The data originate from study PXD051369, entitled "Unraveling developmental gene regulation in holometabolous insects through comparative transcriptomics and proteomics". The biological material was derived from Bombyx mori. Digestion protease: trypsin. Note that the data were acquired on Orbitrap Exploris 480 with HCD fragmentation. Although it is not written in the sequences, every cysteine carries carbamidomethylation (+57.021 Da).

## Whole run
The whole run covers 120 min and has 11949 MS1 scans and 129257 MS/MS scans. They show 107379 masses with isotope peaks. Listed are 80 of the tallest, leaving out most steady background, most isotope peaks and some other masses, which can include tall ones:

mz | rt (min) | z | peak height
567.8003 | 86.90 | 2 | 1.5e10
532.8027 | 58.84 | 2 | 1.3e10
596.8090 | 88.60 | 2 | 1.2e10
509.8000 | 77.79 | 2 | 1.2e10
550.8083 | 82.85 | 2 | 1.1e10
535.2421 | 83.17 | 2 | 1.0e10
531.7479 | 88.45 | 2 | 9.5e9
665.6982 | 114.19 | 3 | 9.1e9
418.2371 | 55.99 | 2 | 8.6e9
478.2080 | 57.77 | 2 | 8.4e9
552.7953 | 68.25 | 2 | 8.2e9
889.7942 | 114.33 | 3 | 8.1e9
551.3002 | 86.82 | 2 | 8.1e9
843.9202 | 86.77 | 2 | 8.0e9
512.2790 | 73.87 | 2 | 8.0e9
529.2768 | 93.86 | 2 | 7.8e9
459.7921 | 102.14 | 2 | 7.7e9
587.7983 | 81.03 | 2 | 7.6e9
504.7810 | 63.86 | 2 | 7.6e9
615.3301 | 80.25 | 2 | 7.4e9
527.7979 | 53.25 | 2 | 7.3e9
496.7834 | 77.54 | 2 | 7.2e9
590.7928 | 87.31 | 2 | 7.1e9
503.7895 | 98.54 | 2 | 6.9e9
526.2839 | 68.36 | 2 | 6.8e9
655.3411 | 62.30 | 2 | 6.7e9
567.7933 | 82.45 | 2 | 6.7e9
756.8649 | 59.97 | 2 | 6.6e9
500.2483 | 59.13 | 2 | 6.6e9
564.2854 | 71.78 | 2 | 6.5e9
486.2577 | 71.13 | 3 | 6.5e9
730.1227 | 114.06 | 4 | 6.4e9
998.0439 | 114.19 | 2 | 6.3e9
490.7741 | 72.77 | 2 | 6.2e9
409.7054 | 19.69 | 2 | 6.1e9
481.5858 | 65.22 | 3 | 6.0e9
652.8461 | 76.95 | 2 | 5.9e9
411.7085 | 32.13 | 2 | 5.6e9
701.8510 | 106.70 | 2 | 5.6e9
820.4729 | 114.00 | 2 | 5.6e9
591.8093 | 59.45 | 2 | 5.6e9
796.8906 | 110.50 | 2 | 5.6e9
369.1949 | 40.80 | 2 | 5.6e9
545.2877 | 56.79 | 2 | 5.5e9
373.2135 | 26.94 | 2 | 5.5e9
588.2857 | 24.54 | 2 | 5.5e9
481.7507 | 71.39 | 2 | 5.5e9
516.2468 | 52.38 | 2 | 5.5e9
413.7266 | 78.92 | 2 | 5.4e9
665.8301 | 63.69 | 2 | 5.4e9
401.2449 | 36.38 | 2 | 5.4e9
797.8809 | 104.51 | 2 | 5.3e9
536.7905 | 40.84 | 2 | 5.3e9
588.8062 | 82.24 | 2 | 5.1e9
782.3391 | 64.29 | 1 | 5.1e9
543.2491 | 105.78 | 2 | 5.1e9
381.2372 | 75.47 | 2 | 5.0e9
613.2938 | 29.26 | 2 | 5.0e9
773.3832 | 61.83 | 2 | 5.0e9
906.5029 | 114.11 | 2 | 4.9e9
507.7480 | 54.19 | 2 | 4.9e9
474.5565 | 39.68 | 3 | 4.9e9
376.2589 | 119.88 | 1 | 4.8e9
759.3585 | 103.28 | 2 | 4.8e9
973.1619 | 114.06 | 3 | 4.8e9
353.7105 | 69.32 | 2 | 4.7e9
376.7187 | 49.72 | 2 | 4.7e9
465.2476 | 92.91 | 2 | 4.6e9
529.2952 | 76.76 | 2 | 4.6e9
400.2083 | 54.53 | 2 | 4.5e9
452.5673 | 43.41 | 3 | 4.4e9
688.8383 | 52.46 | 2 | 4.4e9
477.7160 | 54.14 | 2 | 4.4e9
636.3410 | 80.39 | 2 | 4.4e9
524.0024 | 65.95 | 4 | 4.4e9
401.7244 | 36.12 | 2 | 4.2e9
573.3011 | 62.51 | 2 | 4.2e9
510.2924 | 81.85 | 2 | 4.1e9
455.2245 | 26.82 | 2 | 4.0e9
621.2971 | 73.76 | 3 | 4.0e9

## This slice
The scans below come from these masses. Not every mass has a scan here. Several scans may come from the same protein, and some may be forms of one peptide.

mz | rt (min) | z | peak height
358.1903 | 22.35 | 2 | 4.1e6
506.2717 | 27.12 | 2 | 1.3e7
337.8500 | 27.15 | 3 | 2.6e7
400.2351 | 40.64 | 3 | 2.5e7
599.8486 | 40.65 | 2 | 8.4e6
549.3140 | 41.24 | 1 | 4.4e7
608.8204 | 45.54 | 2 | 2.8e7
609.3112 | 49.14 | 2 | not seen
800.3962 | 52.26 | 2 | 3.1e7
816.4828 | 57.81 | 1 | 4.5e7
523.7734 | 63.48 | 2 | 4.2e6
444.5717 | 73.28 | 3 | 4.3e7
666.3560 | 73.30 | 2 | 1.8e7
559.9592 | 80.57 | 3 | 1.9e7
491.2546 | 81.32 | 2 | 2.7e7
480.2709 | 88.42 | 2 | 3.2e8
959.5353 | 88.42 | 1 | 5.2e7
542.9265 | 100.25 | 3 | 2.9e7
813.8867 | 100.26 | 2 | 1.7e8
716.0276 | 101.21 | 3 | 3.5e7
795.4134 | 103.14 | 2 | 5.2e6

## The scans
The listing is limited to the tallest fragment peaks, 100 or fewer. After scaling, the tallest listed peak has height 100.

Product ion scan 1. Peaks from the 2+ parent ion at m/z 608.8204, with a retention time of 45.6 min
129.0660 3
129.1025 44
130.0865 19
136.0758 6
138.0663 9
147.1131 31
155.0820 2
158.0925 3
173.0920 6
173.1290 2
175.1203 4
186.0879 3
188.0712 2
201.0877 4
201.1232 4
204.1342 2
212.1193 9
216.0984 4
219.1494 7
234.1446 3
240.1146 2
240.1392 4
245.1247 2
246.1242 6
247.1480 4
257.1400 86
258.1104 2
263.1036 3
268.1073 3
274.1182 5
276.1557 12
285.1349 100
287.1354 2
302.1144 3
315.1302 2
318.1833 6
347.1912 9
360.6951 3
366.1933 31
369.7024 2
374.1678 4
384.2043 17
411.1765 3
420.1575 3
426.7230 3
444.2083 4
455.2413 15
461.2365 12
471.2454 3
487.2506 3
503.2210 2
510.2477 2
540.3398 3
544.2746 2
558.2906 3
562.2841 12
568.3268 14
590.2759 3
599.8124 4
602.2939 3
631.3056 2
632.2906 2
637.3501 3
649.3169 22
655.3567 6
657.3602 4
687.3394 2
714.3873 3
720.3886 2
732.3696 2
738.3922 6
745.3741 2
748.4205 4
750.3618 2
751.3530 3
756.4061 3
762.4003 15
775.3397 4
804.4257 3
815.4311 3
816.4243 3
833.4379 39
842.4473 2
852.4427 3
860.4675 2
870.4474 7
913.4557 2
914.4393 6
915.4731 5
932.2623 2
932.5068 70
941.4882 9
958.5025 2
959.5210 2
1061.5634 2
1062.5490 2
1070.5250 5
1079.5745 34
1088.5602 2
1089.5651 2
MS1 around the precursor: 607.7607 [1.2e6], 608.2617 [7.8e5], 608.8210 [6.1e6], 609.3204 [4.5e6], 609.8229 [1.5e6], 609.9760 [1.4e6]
Interpretation: HFVALSTNAEK (secure, 99%)
Assignments:
| m/z | ion |
|---|---|
| 285.13 | b2 |
| 257.14 | a2 |
| 932.51 | y9 |
| 129.10 | y1-H2O |
| 833.44 | y8 |
| 1079.57 | y10 |
| 147.11 | y1 |
| 366.19 | b3-H2O |
| 649.32 | y6 |
| 130.09 | y1-NH3 |
| 384.20 | b3 |
| 762.40 | y7 |
| 455.24 | b4 |
| 568.33 | b5 |
| 461.24 | y4 |
| 562.28 | y5 |
| 276.16 | y2 |
| 347.19 | y3 |
| 941.49 | b9 |
| 870.45 | b8 |
| 173.09 | AE-CO internal |
| 655.36 | b6 |
| 318.18 | FVA internal |
| 738.39 | b7-H2O |
| 915.47 | y9-NH3 |
| 1070.53 | b10 |
| 374.17 | STNA internal |
| 201.09 | AE internal |
| 599.81 | precursor-H2O²⁺ |
| 444.21 | y4-NH3 |
| 216.10 | TN internal |
| 201.12 | LS internal |
| 637.35 | b6-H2O |
| 756.41 | b7 |
| 852.44 | b8-H2O |
| 426.72 | b8-H2O²⁺ |
| 158.09 | NA-CO internal |
| 815.43 | y8-H2O |
| 471.25 | b9²⁺ |
| 186.09 | NA internal |
| 173.13 | LS-CO internal |
| 1062.55 | y10-NH3 |
| 632.29 | y6-NH3 |
| 745.37 | y7-NH3 |
| 315.13 | NAE internal |
| 631.31 | y6-H2O |
| 369.70 | b7-H2O²⁺ |
| 544.27 | y5-H2O |
| 1061.56 | y10-H2O |
| 287.14 | TNA internal |

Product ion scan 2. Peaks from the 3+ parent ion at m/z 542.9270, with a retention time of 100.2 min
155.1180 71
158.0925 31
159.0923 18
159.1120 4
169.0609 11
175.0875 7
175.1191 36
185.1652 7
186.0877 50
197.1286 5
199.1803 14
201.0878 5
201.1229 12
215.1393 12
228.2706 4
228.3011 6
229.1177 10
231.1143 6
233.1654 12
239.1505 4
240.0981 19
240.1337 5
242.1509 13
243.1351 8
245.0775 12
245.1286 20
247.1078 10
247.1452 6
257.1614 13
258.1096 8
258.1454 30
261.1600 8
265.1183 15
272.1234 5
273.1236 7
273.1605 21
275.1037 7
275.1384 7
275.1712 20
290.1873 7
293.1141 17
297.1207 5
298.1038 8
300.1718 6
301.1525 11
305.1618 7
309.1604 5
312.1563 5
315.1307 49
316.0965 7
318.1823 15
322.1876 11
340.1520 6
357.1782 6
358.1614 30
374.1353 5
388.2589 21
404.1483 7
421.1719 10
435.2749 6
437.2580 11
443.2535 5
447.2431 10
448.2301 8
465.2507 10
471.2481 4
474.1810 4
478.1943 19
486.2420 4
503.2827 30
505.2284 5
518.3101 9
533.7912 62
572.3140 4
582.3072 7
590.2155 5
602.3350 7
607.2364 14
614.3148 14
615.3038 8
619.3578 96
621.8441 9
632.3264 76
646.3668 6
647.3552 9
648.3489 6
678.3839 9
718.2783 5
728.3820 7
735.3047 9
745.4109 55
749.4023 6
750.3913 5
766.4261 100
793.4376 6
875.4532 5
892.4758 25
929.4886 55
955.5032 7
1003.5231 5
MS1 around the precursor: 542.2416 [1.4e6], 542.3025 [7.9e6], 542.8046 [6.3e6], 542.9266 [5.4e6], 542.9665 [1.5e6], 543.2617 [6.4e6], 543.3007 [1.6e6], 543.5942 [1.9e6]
Interpretation: NAEYEQFLEDLQK (secure, 99%)
Assignments:
| m/z | ion |
|---|---|
| 632.33 | y5 |
| 745.41 | y6 |
| 186.09 | b2 |
| 315.13 | b3 |
| 158.09 | a2 |
| 258.15 | y2-NH3 |
| 358.16 | LED internal |
| 503.28 | y4 |
| 892.48 | y7 |
| 388.26 | y3 |
| 275.17 | y2 |
| 478.19 | b4 |
| 614.31 | y5-H2O |
| 607.24 | b5 |
| 257.16 | y2-H2O |
| 169.06 | b2-NH3 |
| 421.17 | YEQ internal |
| 298.10 | b3-NH3 |
| 615.30 | y5-NH3 |
| 728.38 | y6-NH3 |
| 357.18 | DLQ internal |
| 340.15 | LED-H2O internal |
| 590.22 | b5-NH3 |
| 875.45 | y7-NH3 |
| 505.23 | FLED internal |
| 297.12 | b3-H2O |
| 471.25 | LEDL internal |

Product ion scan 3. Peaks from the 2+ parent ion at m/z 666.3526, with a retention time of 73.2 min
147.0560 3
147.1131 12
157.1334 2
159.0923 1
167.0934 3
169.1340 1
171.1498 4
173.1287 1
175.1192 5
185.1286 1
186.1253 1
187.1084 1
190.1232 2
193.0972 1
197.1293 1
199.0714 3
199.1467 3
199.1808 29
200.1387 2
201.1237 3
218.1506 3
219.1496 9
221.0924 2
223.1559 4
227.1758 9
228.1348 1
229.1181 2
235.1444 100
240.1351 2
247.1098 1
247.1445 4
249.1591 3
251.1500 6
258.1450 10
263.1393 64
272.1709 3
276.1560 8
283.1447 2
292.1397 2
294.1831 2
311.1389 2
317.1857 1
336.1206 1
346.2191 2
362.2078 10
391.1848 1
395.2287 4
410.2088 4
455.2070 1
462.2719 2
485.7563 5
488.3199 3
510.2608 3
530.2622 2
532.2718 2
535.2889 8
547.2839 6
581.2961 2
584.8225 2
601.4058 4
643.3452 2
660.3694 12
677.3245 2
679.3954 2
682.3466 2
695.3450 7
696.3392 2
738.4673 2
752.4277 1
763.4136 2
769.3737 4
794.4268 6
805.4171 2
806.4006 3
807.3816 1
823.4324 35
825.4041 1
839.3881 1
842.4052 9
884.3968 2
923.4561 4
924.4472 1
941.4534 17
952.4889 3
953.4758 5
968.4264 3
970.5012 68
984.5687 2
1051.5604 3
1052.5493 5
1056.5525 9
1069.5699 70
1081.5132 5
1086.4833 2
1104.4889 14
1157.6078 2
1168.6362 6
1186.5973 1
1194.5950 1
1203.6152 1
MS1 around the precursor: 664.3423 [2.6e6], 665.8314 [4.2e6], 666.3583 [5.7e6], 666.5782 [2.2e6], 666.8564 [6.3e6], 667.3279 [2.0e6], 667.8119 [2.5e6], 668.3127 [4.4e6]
Interpretation: YVVFYIRDEK (secure, 99%)
Assignments:
| m/z | ion |
|---|---|
| 235.14 | a2 |
| 1069.57 | y8 |
| 970.50 | y7 |
| 263.14 | b2 |
| 823.43 | y6 |
| 660.37 | y5 |
| 147.11 | y1 |
| 258.15 | y2-H2O |
| 362.21 | b3 |
| 219.15 | VF-CO internal |
| 1056.55 | b8 |
| 535.29 | y8²⁺ |
| 276.16 | y2 |
| 547.28 | y4 |
| 1168.64 | y9 |
| 1052.55 | y8-NH3 |
| 485.76 | y7²⁺ |
| 953.48 | y7-NH3 |
| 247.14 | VF internal |
| 410.21 | VFY internal |
| 806.40 | y6-NH3 |
| 1051.56 | y8-H2O |
| 952.49 | y7-H2O |
| 805.42 | y6-H2O |
| 283.14 | FY-CO internal |
| 311.14 | FY internal |
| 530.26 | y4-NH3 |
| 643.35 | y5-NH3 |
| 584.82 | y9²⁺ |
| 391.18 | y3 |
Another precursor seems to contribute: IIYGDSTADTFK/2 at m/z 665.83, with b2 227.18, y2 294.18, y3 395.23, y4 510.26, y5 581.30, y6 682.35, y7 769.37, y8 884.40, y10 1104.49

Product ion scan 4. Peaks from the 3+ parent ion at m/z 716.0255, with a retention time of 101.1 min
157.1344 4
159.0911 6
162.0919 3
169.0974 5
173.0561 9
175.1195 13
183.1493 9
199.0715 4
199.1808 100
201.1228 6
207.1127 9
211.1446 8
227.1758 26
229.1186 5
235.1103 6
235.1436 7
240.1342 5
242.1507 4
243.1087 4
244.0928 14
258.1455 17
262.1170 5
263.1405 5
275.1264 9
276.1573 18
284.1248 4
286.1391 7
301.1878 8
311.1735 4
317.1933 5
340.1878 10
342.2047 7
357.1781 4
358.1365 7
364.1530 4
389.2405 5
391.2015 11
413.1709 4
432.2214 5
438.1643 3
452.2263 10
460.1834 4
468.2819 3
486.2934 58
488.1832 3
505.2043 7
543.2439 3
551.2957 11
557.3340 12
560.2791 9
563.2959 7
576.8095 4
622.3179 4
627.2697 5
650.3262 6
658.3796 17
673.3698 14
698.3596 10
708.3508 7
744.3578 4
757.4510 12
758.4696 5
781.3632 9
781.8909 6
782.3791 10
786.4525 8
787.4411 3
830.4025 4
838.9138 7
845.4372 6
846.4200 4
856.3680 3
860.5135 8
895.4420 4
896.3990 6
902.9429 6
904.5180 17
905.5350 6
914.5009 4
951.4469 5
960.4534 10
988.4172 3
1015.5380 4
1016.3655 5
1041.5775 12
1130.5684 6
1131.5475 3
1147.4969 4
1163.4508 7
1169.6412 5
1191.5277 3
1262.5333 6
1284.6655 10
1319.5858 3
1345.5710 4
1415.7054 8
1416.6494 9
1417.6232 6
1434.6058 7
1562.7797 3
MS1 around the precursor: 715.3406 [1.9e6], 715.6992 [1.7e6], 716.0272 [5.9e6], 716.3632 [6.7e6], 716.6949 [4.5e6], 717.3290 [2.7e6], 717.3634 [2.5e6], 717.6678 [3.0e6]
Interpretation: LLDGANFMDQHFVTAPLEK (secure, 99%)
Assignments:
| m/z | ion |
|---|---|
| 199.18 | a2 |
| 486.29 | y4 |
| 227.18 | b2 |
| 276.16 | y2 |
| 904.52 | y8 |
| 258.15 | y2-H2O |
| 658.38 | y6 |
| 244.09 | DQ internal |
| 757.45 | y7 |
| 1041.58 | y9 |
| 557.33 | y5 |
| 340.19 | PLE internal |
| 1284.67 | y11 |
| 960.45 | y17²⁺ |
| 173.06 | DG internal |
| 183.15 | PL-CO internal |
| 1415.71 | y12 |
| 211.14 | PL internal |
| 358.14 | DGAN internal |
| 838.91 | y14²⁺ |
| 286.14 | LDG internal |
| 708.35 | y12²⁺ |
| 342.20 | b3 |
| 902.94 | y16²⁺ |
| 201.12 | VT internal |
| 781.89 | y13²⁺ |
| 1169.64 | y10 |
| 169.10 | AP internal |
| 389.24 | y3 |
| 229.12 | LD internal |
| 951.45 | y17-H2O²⁺ |
| 243.11 | GAN internal |
| 357.18 | LDGA internal |
| 830.40 | y14-NH3²⁺ |
| 576.81 | y10-NH3²⁺ |
| 468.28 | y4-H2O |
| 1562.78 | y13 |

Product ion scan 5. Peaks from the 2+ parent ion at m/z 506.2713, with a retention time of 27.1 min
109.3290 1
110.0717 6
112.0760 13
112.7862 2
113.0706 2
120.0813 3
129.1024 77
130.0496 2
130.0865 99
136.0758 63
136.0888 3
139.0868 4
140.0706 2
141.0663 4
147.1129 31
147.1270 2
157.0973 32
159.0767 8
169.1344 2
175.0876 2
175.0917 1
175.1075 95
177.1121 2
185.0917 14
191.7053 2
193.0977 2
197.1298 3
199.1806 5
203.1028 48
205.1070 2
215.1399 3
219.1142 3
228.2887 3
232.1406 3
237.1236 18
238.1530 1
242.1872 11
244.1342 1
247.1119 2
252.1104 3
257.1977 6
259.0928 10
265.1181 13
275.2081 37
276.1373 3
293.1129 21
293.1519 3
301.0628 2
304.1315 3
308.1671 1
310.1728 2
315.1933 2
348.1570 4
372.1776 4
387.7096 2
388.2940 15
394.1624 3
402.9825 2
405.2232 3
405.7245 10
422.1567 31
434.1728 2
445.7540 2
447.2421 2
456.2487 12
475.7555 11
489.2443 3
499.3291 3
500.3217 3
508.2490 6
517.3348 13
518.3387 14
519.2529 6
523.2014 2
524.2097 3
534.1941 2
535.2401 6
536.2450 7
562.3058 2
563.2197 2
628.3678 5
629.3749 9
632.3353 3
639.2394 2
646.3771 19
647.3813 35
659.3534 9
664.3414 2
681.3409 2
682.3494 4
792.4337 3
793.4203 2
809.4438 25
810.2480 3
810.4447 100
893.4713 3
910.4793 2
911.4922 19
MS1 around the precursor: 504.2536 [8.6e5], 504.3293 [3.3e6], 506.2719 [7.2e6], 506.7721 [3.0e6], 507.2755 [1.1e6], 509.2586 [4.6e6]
Interpretation: TTYEEIKK (secure, 99%)
Assignments:
| m/z | ion |
|---|---|
| 130.09 | y1-NH3 |
| 175.11 | a2 |
| 129.10 | y1-H2O |
| 136.08 | imm(Y) |
| 203.10 | b2 |
| 275.21 | y2 |
| 147.11 | y1 |
| 422.16 | YEE internal |
| 809.44 | y6 |
| 293.11 | YE internal |
| 646.38 | y5 |
| 237.12 | TY-CO internal |
| 388.29 | y3 |
| 185.09 | b2-H2O |
| 265.12 | TY internal |
| 517.33 | y4 |
| 242.19 | IK internal |
| 259.09 | EE internal |
| 257.20 | y2-H2O |
| 535.24 | YEEI internal |
| 628.37 | y5-H2O |
| 348.16 | b3-H2O |
| 372.18 | EEI internal |
| 405.22 | y6²⁺ |
| 394.16 | TYE internal |
| 499.33 | y4-H2O |
| 523.20 | TYEE internal |

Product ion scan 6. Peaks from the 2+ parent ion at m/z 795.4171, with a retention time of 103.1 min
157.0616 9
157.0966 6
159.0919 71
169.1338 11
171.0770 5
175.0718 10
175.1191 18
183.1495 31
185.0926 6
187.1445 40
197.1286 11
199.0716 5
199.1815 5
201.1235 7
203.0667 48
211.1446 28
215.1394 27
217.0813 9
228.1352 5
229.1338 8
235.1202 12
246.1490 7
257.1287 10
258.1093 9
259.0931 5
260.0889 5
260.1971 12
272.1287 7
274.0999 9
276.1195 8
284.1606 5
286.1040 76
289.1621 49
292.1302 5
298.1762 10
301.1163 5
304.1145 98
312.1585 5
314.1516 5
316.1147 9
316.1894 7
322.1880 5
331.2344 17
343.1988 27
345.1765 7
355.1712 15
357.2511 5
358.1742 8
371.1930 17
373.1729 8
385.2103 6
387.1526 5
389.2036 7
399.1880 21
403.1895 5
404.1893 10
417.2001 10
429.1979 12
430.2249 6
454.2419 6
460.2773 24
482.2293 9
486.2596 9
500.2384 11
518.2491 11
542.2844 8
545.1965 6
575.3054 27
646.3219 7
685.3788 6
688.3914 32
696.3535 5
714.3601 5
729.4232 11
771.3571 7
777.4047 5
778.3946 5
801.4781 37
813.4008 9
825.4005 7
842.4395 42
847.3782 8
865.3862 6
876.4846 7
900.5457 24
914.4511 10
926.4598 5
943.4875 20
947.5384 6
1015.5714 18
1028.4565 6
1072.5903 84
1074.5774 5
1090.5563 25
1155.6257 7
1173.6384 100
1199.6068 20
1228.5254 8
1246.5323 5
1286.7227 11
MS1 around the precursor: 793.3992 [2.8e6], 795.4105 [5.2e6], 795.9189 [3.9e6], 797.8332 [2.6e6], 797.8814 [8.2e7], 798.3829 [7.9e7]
Interpretation: SDTLTGDVLLDEALK (secure, 99%)
Assignments:
| m/z | ion |
|---|---|
| 1173.64 | y11 |
| 304.11 | b3 |
| 1072.59 | y10 |
| 286.10 | b3-H2O |
| 203.07 | b2 |
| 187.14 | TL-CO internal |
| 801.48 | y7 |
| 688.39 | y6 |
| 575.31 | y5 |
| 215.14 | TL internal |
| 460.28 | y4 |
| 900.55 | y8 |
| 399.19 | b4-H2O |
| 1015.57 | y9 |
| 331.23 | y3 |
| 429.20 | LDEA internal |
| 260.20 | y2 |
| 500.24 | b5-H2O |
| 518.25 | b5 |
| 1286.72 | y12 |
| 197.13 | TL-H2O internal |
| 175.07 | a2 |
| 298.18 | TLT-H2O internal |
| 417.20 | b4 |
| 316.11 | DEA internal |
| 217.08 | DT internal |
| 373.17 | TGDV internal |
| 276.12 | a3 |
| 316.19 | TLT internal |
| 389.20 | a4 |
| 771.36 | b8-H2O |
| 1155.63 | y11-H2O |
| 385.21 | GDVL internal |
| 685.38 | y13-H2O²⁺ |
| 199.07 | DT-H2O internal |

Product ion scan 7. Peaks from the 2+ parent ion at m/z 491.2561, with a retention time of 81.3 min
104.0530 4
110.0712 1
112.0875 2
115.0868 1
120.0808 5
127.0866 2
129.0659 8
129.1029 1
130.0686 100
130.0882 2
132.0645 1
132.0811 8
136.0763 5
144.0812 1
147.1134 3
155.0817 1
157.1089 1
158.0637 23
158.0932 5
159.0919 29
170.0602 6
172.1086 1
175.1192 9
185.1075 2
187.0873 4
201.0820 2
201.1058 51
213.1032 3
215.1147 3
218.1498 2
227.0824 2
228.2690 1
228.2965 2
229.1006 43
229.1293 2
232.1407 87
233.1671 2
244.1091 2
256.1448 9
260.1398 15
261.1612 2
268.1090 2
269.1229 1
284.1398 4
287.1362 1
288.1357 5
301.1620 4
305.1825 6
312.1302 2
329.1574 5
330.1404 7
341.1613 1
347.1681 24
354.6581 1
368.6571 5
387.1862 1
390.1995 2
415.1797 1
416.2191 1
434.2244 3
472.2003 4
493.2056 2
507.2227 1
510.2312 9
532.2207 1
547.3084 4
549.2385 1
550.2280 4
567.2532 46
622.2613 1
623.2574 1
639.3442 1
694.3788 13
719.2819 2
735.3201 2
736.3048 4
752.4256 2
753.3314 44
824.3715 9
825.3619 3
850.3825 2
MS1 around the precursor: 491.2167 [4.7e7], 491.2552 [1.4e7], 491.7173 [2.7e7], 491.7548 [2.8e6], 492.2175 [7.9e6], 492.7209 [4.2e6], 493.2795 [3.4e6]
Interpretation: TWFLESAK (probable, 90%)
Assignments:
| m/z | ion |
|---|---|
| 159.09 | imm(W) |
| 260.14 | a2 |
| 694.38 | y6 |
| 305.18 | y3 |
| 288.14 | b2 |
| 120.08 | imm(F) |
| 547.31 | y5 |
| 434.22 | y4 |
| 147.11 | y1 |
| 218.15 | y2 |
| 130.09 | y1-NH3 |
| 129.10 | y1-H2O |
| 416.22 | y4-H2O |

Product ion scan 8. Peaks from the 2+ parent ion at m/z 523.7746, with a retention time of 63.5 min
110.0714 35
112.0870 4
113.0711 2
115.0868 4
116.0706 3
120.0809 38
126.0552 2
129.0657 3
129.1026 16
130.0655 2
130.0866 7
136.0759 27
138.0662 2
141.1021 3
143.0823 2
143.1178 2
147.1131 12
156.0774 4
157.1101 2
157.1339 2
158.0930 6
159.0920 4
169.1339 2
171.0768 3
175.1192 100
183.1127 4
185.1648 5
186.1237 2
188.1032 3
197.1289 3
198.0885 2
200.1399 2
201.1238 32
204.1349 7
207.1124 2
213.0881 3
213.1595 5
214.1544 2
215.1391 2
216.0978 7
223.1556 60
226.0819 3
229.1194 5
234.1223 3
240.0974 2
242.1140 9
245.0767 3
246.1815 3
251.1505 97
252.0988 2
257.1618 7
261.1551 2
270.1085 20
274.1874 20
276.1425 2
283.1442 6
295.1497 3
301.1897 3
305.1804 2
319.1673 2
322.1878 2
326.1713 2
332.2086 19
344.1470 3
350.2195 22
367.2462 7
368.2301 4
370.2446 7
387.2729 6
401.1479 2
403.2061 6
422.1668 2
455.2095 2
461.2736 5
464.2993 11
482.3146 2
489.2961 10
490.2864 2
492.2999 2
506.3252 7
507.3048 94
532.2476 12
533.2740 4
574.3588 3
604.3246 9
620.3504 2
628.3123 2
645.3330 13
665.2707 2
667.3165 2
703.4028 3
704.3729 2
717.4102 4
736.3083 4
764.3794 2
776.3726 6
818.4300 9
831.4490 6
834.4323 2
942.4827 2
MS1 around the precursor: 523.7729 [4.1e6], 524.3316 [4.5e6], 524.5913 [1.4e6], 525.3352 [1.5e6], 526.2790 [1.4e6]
Interpretation: DLDEIGSAVK (favoured, 70%)
Assignments:
| m/z | ion |
|---|---|
| 201.12 | a2 |
| 129.10 | y1-H2O |
| 147.11 | y1 |
| 818.43 | y8 |
| 130.09 | y1-NH3 |
| 461.27 | y5 |
| 229.12 | b2 |
| 574.36 | y6 |
| 246.18 | y2 |
| 703.40 | y7 |
| 344.15 | b3 |

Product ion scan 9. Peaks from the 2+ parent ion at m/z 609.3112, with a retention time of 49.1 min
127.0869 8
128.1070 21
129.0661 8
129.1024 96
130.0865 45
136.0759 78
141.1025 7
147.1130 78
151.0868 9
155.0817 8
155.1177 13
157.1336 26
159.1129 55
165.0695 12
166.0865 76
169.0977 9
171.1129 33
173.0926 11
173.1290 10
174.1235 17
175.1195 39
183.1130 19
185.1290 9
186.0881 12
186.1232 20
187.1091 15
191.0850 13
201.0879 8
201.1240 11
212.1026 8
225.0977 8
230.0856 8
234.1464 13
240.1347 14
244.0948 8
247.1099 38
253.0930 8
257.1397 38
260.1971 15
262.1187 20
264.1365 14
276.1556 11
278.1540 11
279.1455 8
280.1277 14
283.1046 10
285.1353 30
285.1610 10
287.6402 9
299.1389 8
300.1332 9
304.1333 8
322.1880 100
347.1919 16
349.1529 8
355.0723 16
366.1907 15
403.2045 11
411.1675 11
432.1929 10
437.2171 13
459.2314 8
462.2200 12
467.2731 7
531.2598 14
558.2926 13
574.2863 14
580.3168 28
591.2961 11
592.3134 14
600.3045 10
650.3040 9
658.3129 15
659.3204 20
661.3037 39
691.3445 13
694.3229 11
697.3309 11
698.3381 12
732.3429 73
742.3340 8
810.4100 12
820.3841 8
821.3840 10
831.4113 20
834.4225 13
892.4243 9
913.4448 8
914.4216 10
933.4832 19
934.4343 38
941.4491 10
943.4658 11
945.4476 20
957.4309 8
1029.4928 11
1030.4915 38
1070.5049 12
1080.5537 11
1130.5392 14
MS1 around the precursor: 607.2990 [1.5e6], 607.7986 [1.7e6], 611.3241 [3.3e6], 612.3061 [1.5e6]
Relative to scan 1, this peptide measures about 0.98 Da heavier. Shared peaks include scan 1's b2, y1, y2 and y3. Moved by the same mass: scan 1's y4 to 462.22, y6 to 650.30, y8 to 834.42, y9 to 933.48, y10 to 1080.55.
Interpretation: HFVALSTN(deam)AEK (secure, 98%)
Assignments:
| m/z | ion |
|---|---|
| 129.10 | y1-H2O |
| 147.11 | y1 |
| 130.09 | y1-NH3 |
| 257.14 | a2 |
| 285.14 | b2 |
| 933.48 | y9 |
| 347.19 | y3 |
| 366.19 | b3-H2O |
| 834.42 | y8 |
| 462.22 | y4 |
| 276.16 | y2 |
| 1080.55 | y10 |
| 600.30 | precursor-H2O²⁺ |
| 650.30 | y6 |

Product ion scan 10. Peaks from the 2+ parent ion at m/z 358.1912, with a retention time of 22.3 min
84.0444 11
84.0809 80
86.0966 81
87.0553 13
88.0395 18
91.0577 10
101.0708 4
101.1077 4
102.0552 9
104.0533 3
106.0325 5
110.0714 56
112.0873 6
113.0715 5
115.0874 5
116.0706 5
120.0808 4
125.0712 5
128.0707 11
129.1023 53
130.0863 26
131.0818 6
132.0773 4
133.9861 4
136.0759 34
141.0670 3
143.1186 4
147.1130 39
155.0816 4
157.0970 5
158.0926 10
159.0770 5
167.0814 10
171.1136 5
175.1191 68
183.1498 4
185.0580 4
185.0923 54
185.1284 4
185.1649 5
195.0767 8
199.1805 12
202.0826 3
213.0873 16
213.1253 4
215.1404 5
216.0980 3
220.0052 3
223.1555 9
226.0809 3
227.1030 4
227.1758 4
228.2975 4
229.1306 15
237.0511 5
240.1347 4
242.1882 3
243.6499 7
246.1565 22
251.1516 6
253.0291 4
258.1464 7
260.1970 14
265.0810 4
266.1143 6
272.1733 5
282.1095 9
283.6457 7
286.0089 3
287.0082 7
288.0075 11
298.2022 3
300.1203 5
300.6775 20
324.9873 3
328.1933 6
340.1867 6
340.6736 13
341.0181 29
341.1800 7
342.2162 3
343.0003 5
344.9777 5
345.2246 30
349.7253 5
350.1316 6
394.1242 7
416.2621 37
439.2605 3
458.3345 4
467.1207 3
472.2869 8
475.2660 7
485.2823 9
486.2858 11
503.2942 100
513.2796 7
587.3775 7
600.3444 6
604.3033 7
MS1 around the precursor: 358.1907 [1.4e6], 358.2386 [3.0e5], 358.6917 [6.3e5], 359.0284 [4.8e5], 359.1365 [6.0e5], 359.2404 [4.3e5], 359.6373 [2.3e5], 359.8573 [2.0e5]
Interpretation: DPSAVAR (probable, 95%)
Assignments:
| m/z | ion |
|---|---|
| 503.29 | y5 |
| 175.12 | y1 |
| 185.09 | a2 |
| 416.26 | y4 |
| 345.22 | y3 |
| 246.16 | y2 |
| 300.68 | y6²⁺ |
| 88.04 | a1 |
| 213.09 | b2 |
| 229.13 | y2-NH3 |
| 158.09 | y1-NH3 |
| 282.11 | b3-H2O |
| 485.28 | y5-H2O |
| 195.08 | b2-H2O |
| 258.15 | SAV internal |
| 600.34 | y6 |
| 112.09 | imm(R-NH3) |
| 300.12 | b3 |
| 240.13 | SAV-H2O internal |

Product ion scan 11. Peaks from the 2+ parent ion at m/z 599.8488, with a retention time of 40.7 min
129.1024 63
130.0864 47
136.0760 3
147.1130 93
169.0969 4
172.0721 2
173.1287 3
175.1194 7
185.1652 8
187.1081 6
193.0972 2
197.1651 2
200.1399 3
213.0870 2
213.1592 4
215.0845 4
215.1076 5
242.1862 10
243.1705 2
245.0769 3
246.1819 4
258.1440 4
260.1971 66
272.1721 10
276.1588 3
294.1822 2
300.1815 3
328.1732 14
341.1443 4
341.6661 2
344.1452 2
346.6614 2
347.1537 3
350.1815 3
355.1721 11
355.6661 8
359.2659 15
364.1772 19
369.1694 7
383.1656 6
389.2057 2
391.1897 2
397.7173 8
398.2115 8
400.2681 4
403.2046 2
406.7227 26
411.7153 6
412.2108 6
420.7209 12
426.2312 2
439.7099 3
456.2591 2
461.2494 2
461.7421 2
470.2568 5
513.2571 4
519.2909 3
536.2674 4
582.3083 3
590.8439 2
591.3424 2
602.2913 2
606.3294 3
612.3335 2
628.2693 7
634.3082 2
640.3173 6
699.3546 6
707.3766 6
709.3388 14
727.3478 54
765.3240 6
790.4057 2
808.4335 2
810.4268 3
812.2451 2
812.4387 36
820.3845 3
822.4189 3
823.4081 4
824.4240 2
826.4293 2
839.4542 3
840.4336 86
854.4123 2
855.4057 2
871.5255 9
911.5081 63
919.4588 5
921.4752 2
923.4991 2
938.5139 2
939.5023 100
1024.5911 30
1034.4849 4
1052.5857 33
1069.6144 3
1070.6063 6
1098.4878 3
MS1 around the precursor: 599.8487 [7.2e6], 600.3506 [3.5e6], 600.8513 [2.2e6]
Interpretation: GNRPTNSIVLK (secure, 99%)
Assignments:
| m/z | ion |
|---|---|
| 939.50 | b9 |
| 147.11 | y1 |
| 840.43 | b8 |
| 260.20 | y2 |
| 911.51 | a9 |
| 129.10 | y1-H2O |
| 727.35 | b7 |
| 130.09 | y1-NH3 |
| 812.44 | a8 |
| 1052.59 | b10 |
| 1024.59 | a10 |
| 364.18 | b7²⁺ |
| 359.27 | y3 |
| 709.34 | b7-H2O |
| 328.17 | b3 |
| 420.72 | b8²⁺ |
| 355.17 | b7-H2O²⁺ |
| 242.19 | y2-H2O |
| 871.53 | y8 |
| 185.17 | IV-CO internal |
| 355.67 | b7-NH3²⁺ |
| 412.21 | b8-NH3²⁺ |
| 699.35 | a7 |
| 640.32 | b6 |
| 411.72 | b8-H2O²⁺ |
| 470.26 | b9²⁺ |
| 823.41 | b8-NH3 |
| 213.16 | IV internal |
| 822.42 | b8-H2O |
| 300.18 | a3 |
| 612.33 | PTNSIV internal |
| 243.17 | y2-NH3 |
| 591.34 | precursor-NH3²⁺ |
| 590.84 | precursor-H2O²⁺ |
| 172.07 | b2 |
| 461.25 | b9-H2O²⁺ |
| 461.74 | b9-NH3²⁺ |

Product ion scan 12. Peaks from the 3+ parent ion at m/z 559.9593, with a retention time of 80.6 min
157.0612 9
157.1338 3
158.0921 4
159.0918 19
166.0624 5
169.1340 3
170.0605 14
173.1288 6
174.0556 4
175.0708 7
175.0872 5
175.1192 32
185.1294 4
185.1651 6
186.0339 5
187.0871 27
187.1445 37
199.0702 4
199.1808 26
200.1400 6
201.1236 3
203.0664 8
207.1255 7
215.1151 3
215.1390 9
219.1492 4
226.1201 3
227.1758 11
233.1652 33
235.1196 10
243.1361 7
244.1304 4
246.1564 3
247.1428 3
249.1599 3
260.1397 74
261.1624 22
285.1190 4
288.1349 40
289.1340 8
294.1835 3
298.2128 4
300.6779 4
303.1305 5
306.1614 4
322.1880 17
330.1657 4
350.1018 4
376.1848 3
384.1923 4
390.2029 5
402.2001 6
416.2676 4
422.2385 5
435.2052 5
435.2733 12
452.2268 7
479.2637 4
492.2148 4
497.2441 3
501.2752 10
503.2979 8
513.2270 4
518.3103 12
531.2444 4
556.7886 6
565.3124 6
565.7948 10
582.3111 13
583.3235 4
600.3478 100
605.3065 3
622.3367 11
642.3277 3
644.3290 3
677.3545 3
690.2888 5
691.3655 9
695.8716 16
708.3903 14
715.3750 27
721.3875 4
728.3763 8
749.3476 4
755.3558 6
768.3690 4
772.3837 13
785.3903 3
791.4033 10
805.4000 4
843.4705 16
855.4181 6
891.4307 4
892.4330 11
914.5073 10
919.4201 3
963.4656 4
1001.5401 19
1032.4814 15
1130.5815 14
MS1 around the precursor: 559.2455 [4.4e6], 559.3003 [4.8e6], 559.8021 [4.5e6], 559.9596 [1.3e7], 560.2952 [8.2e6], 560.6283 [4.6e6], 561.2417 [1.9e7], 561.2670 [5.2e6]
Against scan 7, this peptide measures about 696.36 Da heavier. Shared peaks include that scan's b2. Moved by the same mass: scan 7's y1 to 843.47 (y8 here), y2 to 914.51 (y9 here), y3 to 1001.54 (y10 here), y4 to 1130.58 (y11 here).
Interpretation: TWFLESAKDPSAVAR (secure, 99%)
Assignments:
| m/z | ion |
|---|---|
| 600.35 | y6 |
| 260.14 | a2 |
| 288.13 | b2 |
| 233.17 | FL-CO internal |
| 175.12 | y1 |
| 715.38 | y7 |
| 261.16 | FL internal |
| 1001.54 | y10 |
| 159.09 | imm(W) |
| 843.47 | y8 |
| 695.87 | y13²⁺ |
| 1130.58 | y11 |
| 622.34 | y12²⁺ |
| 565.79 | y11²⁺ |
| 914.51 | y9 |
| 501.28 | y10²⁺ |
| 215.14 | LE-CO internal |
| 503.30 | y5 |
| 243.14 | LE internal |
| 402.20 | SAKD internal |
| 556.79 | y11-H2O²⁺ |
| 200.14 | AK internal |
| 435.21 | b3 |
| 422.24 | y8²⁺ |
| 390.20 | FLE internal |
| 583.32 | y6-NH3 |
| 300.68 | y6²⁺ |
| 244.13 | KD internal |
| 158.09 | y1-NH3 |
| 330.17 | LES internal |
| 246.16 | y2 |

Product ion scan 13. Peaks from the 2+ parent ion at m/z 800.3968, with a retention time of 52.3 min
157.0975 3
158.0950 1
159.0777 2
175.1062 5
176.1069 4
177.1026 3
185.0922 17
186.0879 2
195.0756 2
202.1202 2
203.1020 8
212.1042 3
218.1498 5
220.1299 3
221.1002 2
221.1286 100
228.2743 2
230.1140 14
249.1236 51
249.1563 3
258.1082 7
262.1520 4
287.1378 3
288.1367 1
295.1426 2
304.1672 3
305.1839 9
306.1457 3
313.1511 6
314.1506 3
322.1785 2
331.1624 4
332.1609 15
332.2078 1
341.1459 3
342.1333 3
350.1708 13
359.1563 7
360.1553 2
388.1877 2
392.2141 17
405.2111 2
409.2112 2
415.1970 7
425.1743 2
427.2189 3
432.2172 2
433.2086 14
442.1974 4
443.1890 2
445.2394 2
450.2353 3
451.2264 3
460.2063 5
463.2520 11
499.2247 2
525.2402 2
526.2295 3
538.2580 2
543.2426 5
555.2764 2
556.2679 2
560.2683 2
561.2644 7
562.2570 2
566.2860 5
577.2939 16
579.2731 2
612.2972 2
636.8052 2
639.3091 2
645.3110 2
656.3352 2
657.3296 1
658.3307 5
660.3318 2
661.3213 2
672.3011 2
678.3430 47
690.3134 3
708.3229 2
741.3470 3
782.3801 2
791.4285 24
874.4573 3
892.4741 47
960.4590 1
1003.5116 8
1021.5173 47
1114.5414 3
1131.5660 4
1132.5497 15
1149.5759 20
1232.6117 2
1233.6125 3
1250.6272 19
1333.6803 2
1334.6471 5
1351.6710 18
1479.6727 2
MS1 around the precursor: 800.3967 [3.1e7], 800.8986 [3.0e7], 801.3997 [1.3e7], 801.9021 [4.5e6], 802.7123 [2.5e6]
Interpretation: TFTTQETITNASSAK (secure, 99%)
Assignments:
| m/z | ion |
|---|---|
| 221.13 | a2 |
| 249.12 | b2 |
| 1021.52 | y10 |
| 892.47 | y9 |
| 678.34 | y7 |
| 791.43 | y8 |
| 1149.58 | y11 |
| 1250.63 | y12 |
| 1351.67 | y13 |
| 185.09 | TT-H2O internal |
| 392.21 | y4 |
| 577.29 | y6 |
| 332.16 | b3-H2O |
| 1132.55 | y11-NH3 |
| 230.11 | TQ internal |
| 433.21 | b4-H2O |
| 350.17 | b3 |
| 463.25 | y5 |
| 305.18 | y3 |
| 1003.51 | y10-H2O |
| 203.10 | TT internal |
| 359.16 | TQE internal |
| 258.11 | QE internal |
| 561.26 | b5-H2O |
| 175.11 | TT-CO internal |
| 566.29 | y11-H2O²⁺ |
| 460.21 | TTQE internal |
| 1334.65 | y13-NH3 |
| 218.15 | y2 |
| 331.16 | y7-NH3²⁺ |
| 1131.57 | y11-H2O |
| 287.14 | TNA internal |
| 341.15 | TQE-H2O internal |
| 212.10 | TQ-H2O internal |
| 1233.61 | y12-H2O M+1 |
| 690.31 | b6-H2O |
| 874.46 | y9-H2O |
| 579.27 | b5 |
| 661.32 | y7-NH3 |
| 1232.61 | y12-H2O |
| 159.08 | AS internal |
| 445.24 | y5-H2O |
| 322.18 | a3 |
| 660.33 | y7-H2O |
| 708.32 | b6 |
| 186.09 | NA internal |
| 560.27 | y6-NH3 |
| 562.26 | b5-NH3 |
| 202.12 | TQ-CO internal |

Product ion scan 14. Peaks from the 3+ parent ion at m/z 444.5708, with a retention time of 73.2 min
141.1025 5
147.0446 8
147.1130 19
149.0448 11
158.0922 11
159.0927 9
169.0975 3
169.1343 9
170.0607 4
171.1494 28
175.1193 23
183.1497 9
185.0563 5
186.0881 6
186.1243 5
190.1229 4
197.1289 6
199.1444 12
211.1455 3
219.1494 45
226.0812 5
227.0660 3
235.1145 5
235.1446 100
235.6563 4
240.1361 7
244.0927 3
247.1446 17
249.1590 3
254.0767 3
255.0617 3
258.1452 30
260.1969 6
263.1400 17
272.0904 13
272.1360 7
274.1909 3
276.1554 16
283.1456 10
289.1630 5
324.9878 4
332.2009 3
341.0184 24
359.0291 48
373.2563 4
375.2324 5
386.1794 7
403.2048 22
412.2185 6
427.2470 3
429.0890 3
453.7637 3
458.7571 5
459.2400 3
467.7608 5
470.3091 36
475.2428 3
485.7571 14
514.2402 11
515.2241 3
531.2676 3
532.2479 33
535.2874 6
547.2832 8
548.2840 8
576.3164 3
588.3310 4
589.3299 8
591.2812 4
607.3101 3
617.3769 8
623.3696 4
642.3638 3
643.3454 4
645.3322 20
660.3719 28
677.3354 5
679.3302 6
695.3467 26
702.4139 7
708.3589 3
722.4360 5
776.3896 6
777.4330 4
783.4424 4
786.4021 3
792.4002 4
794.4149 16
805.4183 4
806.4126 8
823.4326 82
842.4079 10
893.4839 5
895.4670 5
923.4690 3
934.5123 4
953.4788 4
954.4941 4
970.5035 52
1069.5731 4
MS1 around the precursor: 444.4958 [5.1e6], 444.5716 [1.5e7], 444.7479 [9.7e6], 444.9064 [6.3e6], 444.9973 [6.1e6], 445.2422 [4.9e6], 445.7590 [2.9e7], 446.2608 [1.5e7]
Same neutral mass as scan 3, at another charge and at about the same time. The peaks in common include scan 3's y2, y4, y5, y6, y7, y7²⁺, y8 and y8²⁺.
Interpretation: YVVFYIRDEK (secure, 99%)
Assignments:
| m/z | ion |
|---|---|
| 235.14 | a2 |
| 823.43 | y6 |
| 970.50 | y7 |
| 258.15 | y2-H2O |
| 660.37 | y5 |
| 147.11 | y1 |
| 263.14 | b2 |
| 276.16 | y2 |
| 485.76 | y7²⁺ |
| 548.28 | YIRD internal |
| 547.28 | y4 |
| 806.41 | y6-NH3 |
| 535.29 | y8²⁺ |
| 412.22 | y6²⁺ |
| 1069.57 | y8 |
| 805.42 | y6-H2O |
| 643.35 | y5-NH3 |
| 953.48 | y7-NH3 |
| 642.36 | y5-H2O |
| 576.32 | y9-NH3²⁺ |

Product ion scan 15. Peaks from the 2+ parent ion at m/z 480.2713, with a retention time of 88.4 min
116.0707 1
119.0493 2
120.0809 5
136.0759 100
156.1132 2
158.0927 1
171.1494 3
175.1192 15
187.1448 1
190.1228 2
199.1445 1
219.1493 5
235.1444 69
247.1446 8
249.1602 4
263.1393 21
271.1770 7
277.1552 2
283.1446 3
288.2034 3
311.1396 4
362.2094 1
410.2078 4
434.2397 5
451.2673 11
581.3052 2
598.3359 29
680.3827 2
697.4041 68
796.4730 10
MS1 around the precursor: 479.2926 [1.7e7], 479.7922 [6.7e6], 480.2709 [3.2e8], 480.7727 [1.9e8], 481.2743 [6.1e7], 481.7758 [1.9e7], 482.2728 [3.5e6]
Compared with scan 14, this peptide measures about 372.16 Da lighter. The peaks in common include that scan's b2. Moved by the same mass: that scan's y4 to 175.12 (y1 here), y5 to 288.20 (y2 here), y6 to 451.27 (y3 here), y7 to 598.34 (y4 here), y8 to 697.40 (y5 here).
Interpretation: YVVFYIR (secure, 99%)
Assignments:
| m/z | ion |
|---|---|
| 136.08 | imm(Y) |
| 235.14 | a2 |
| 697.40 | y5 |
| 598.34 | y4 |
| 263.14 | b2 |
| 175.12 | y1 |
| 451.27 | y3 |
| 796.47 | y6 |
| 247.14 | VF internal |
| 271.18 | y2-NH3 |
| 434.24 | y3-NH3 |
| 219.15 | VF-CO internal |
| 120.08 | imm(F) |
| 410.21 | VFY internal |
| 249.16 | YI-CO internal |
| 311.14 | FY internal |
| 283.14 | FY-CO internal |
| 288.20 | y2 |
| 171.15 | VV-CO internal |
| 277.16 | YI internal |
| 581.31 | y4-NH3 |
| 680.38 | y5-NH3 |
| 158.09 | y1-NH3 |
| 199.14 | VV internal |
| 362.21 | b3 |

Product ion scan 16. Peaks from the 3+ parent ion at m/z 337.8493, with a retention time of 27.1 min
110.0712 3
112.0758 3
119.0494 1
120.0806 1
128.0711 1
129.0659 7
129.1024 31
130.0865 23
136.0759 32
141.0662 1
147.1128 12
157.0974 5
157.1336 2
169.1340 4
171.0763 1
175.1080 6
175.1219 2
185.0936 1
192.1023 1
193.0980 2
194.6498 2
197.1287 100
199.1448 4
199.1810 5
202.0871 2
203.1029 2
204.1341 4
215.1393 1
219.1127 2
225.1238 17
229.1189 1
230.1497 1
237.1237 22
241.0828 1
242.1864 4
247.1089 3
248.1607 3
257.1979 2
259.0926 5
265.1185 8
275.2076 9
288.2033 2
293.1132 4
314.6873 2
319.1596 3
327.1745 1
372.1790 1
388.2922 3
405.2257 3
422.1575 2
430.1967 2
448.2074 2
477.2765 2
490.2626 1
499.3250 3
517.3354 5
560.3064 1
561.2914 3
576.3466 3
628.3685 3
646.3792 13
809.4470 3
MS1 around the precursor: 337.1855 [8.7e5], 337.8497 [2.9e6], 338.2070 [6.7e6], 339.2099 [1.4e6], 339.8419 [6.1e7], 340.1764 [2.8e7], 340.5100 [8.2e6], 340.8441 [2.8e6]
The same neutral mass as scan 5, in a different charge state and at about the same time. Shared peaks include scan 5's b2, y1, y2, y3, y4, y5, y6 and y6²⁺.
Interpretation: TTYEEIKK (secure, 99%)
Assignments:
| m/z | ion |
|---|---|
| 136.08 | imm(Y) |
| 129.10 | y1-H2O |
| 130.09 | y1-NH3 |
| 646.38 | y5 |
| 147.11 | y1 |
| 275.21 | y2 |
| 175.11 | a2 |
| 517.34 | y4 |
| 628.37 | y5-H2O |
| 388.29 | y3 |
| 405.23 | y6²⁺ |
| 809.45 | y6 |
| 499.33 | y4-H2O |
| 422.16 | YEE internal |
| 314.69 | y5-H2O²⁺ |
| 194.65 | y3²⁺ |
| 203.10 | b2 |
| 257.20 | y2-H2O |
| 372.18 | EEI internal |
| 185.09 | b2-H2O |

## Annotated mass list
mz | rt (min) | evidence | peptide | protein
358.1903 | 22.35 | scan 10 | DPSAVAR | Glucose-6-phosphate isomerase (Q2F5I6)
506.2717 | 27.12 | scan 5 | TTYEEIKK | Actin-depolymerizing factor 1 (Q1HPP5)
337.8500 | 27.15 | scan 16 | TTYEEIKK | Actin-depolymerizing factor 1 (Q1HPP5)
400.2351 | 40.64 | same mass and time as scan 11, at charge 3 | GNRPTNSIVLK | Glucose-6-phosphate isomerase (Q2F5I6)
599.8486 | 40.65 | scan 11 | GNRPTNSIVLK | Glucose-6-phosphate isomerase (Q2F5I6)
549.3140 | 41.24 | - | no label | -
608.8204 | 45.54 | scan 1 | HFVALSTNAEK | Glucose-6-phosphate isomerase (Q2F5I6)
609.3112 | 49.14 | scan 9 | HFVALSTN(deam)AEK | Glucose-6-phosphate isomerase (Q2F5I6)
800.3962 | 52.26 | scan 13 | TFTTQETITNASSAK | Glucose-6-phosphate isomerase (Q2F5I6)
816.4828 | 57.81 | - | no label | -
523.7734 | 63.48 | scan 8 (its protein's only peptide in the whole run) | DLDEIGSAVK (uncertain) | BSD domain-containing protein (A0A8R2R6R6), if the peptide is right (rests on one peptide)
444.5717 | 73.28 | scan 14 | YVVFYIRDEK | Actin-depolymerizing factor 1 (Q1HPP5)
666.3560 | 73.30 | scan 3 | YVVFYIRDEK | Actin-depolymerizing factor 1 (Q1HPP5)
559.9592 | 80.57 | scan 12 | TWFLESAKDPSAVAR | Glucose-6-phosphate isomerase (Q2F5I6)
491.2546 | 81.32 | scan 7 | TWFLESAK | Glucose-6-phosphate isomerase (Q2F5I6)
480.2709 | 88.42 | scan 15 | YVVFYIR | Actin-depolymerizing factor 1 (Q1HPP5)
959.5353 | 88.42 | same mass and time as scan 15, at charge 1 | YVVFYIR | Actin-depolymerizing factor 1 (Q1HPP5)
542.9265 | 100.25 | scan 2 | NAEYEQFLEDLQK | Actin-depolymerizing factor 1 (Q1HPP5)
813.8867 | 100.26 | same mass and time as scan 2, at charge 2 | NAEYEQFLEDLQK | Actin-depolymerizing factor 1 (Q1HPP5)
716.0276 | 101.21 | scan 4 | LLDGANFMDQHFVTAPLEK | Glucose-6-phosphate isomerase (Q2F5I6)
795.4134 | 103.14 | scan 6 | SDTLTGDVLLDEALK | Golgi phosphoprotein 3 (A0A8R2AKS3)

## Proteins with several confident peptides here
- Scans 1, 4, 7, 9, 10, 11, 12 and 13: 7 peptides of Glucose-6-phosphate isomerase (778462, Q2F5I6). These scans cover residues 215-255, 299-317 and 473-483 of its 556 residues.
- Scans 2, 3, 5, 14, 15 and 16: 4 peptides of Actin-depolymerizing factor 1 (100101180, Q1HPP5). These scans cover residues 13-20, 26-35 and 46-58 of its 148 residues.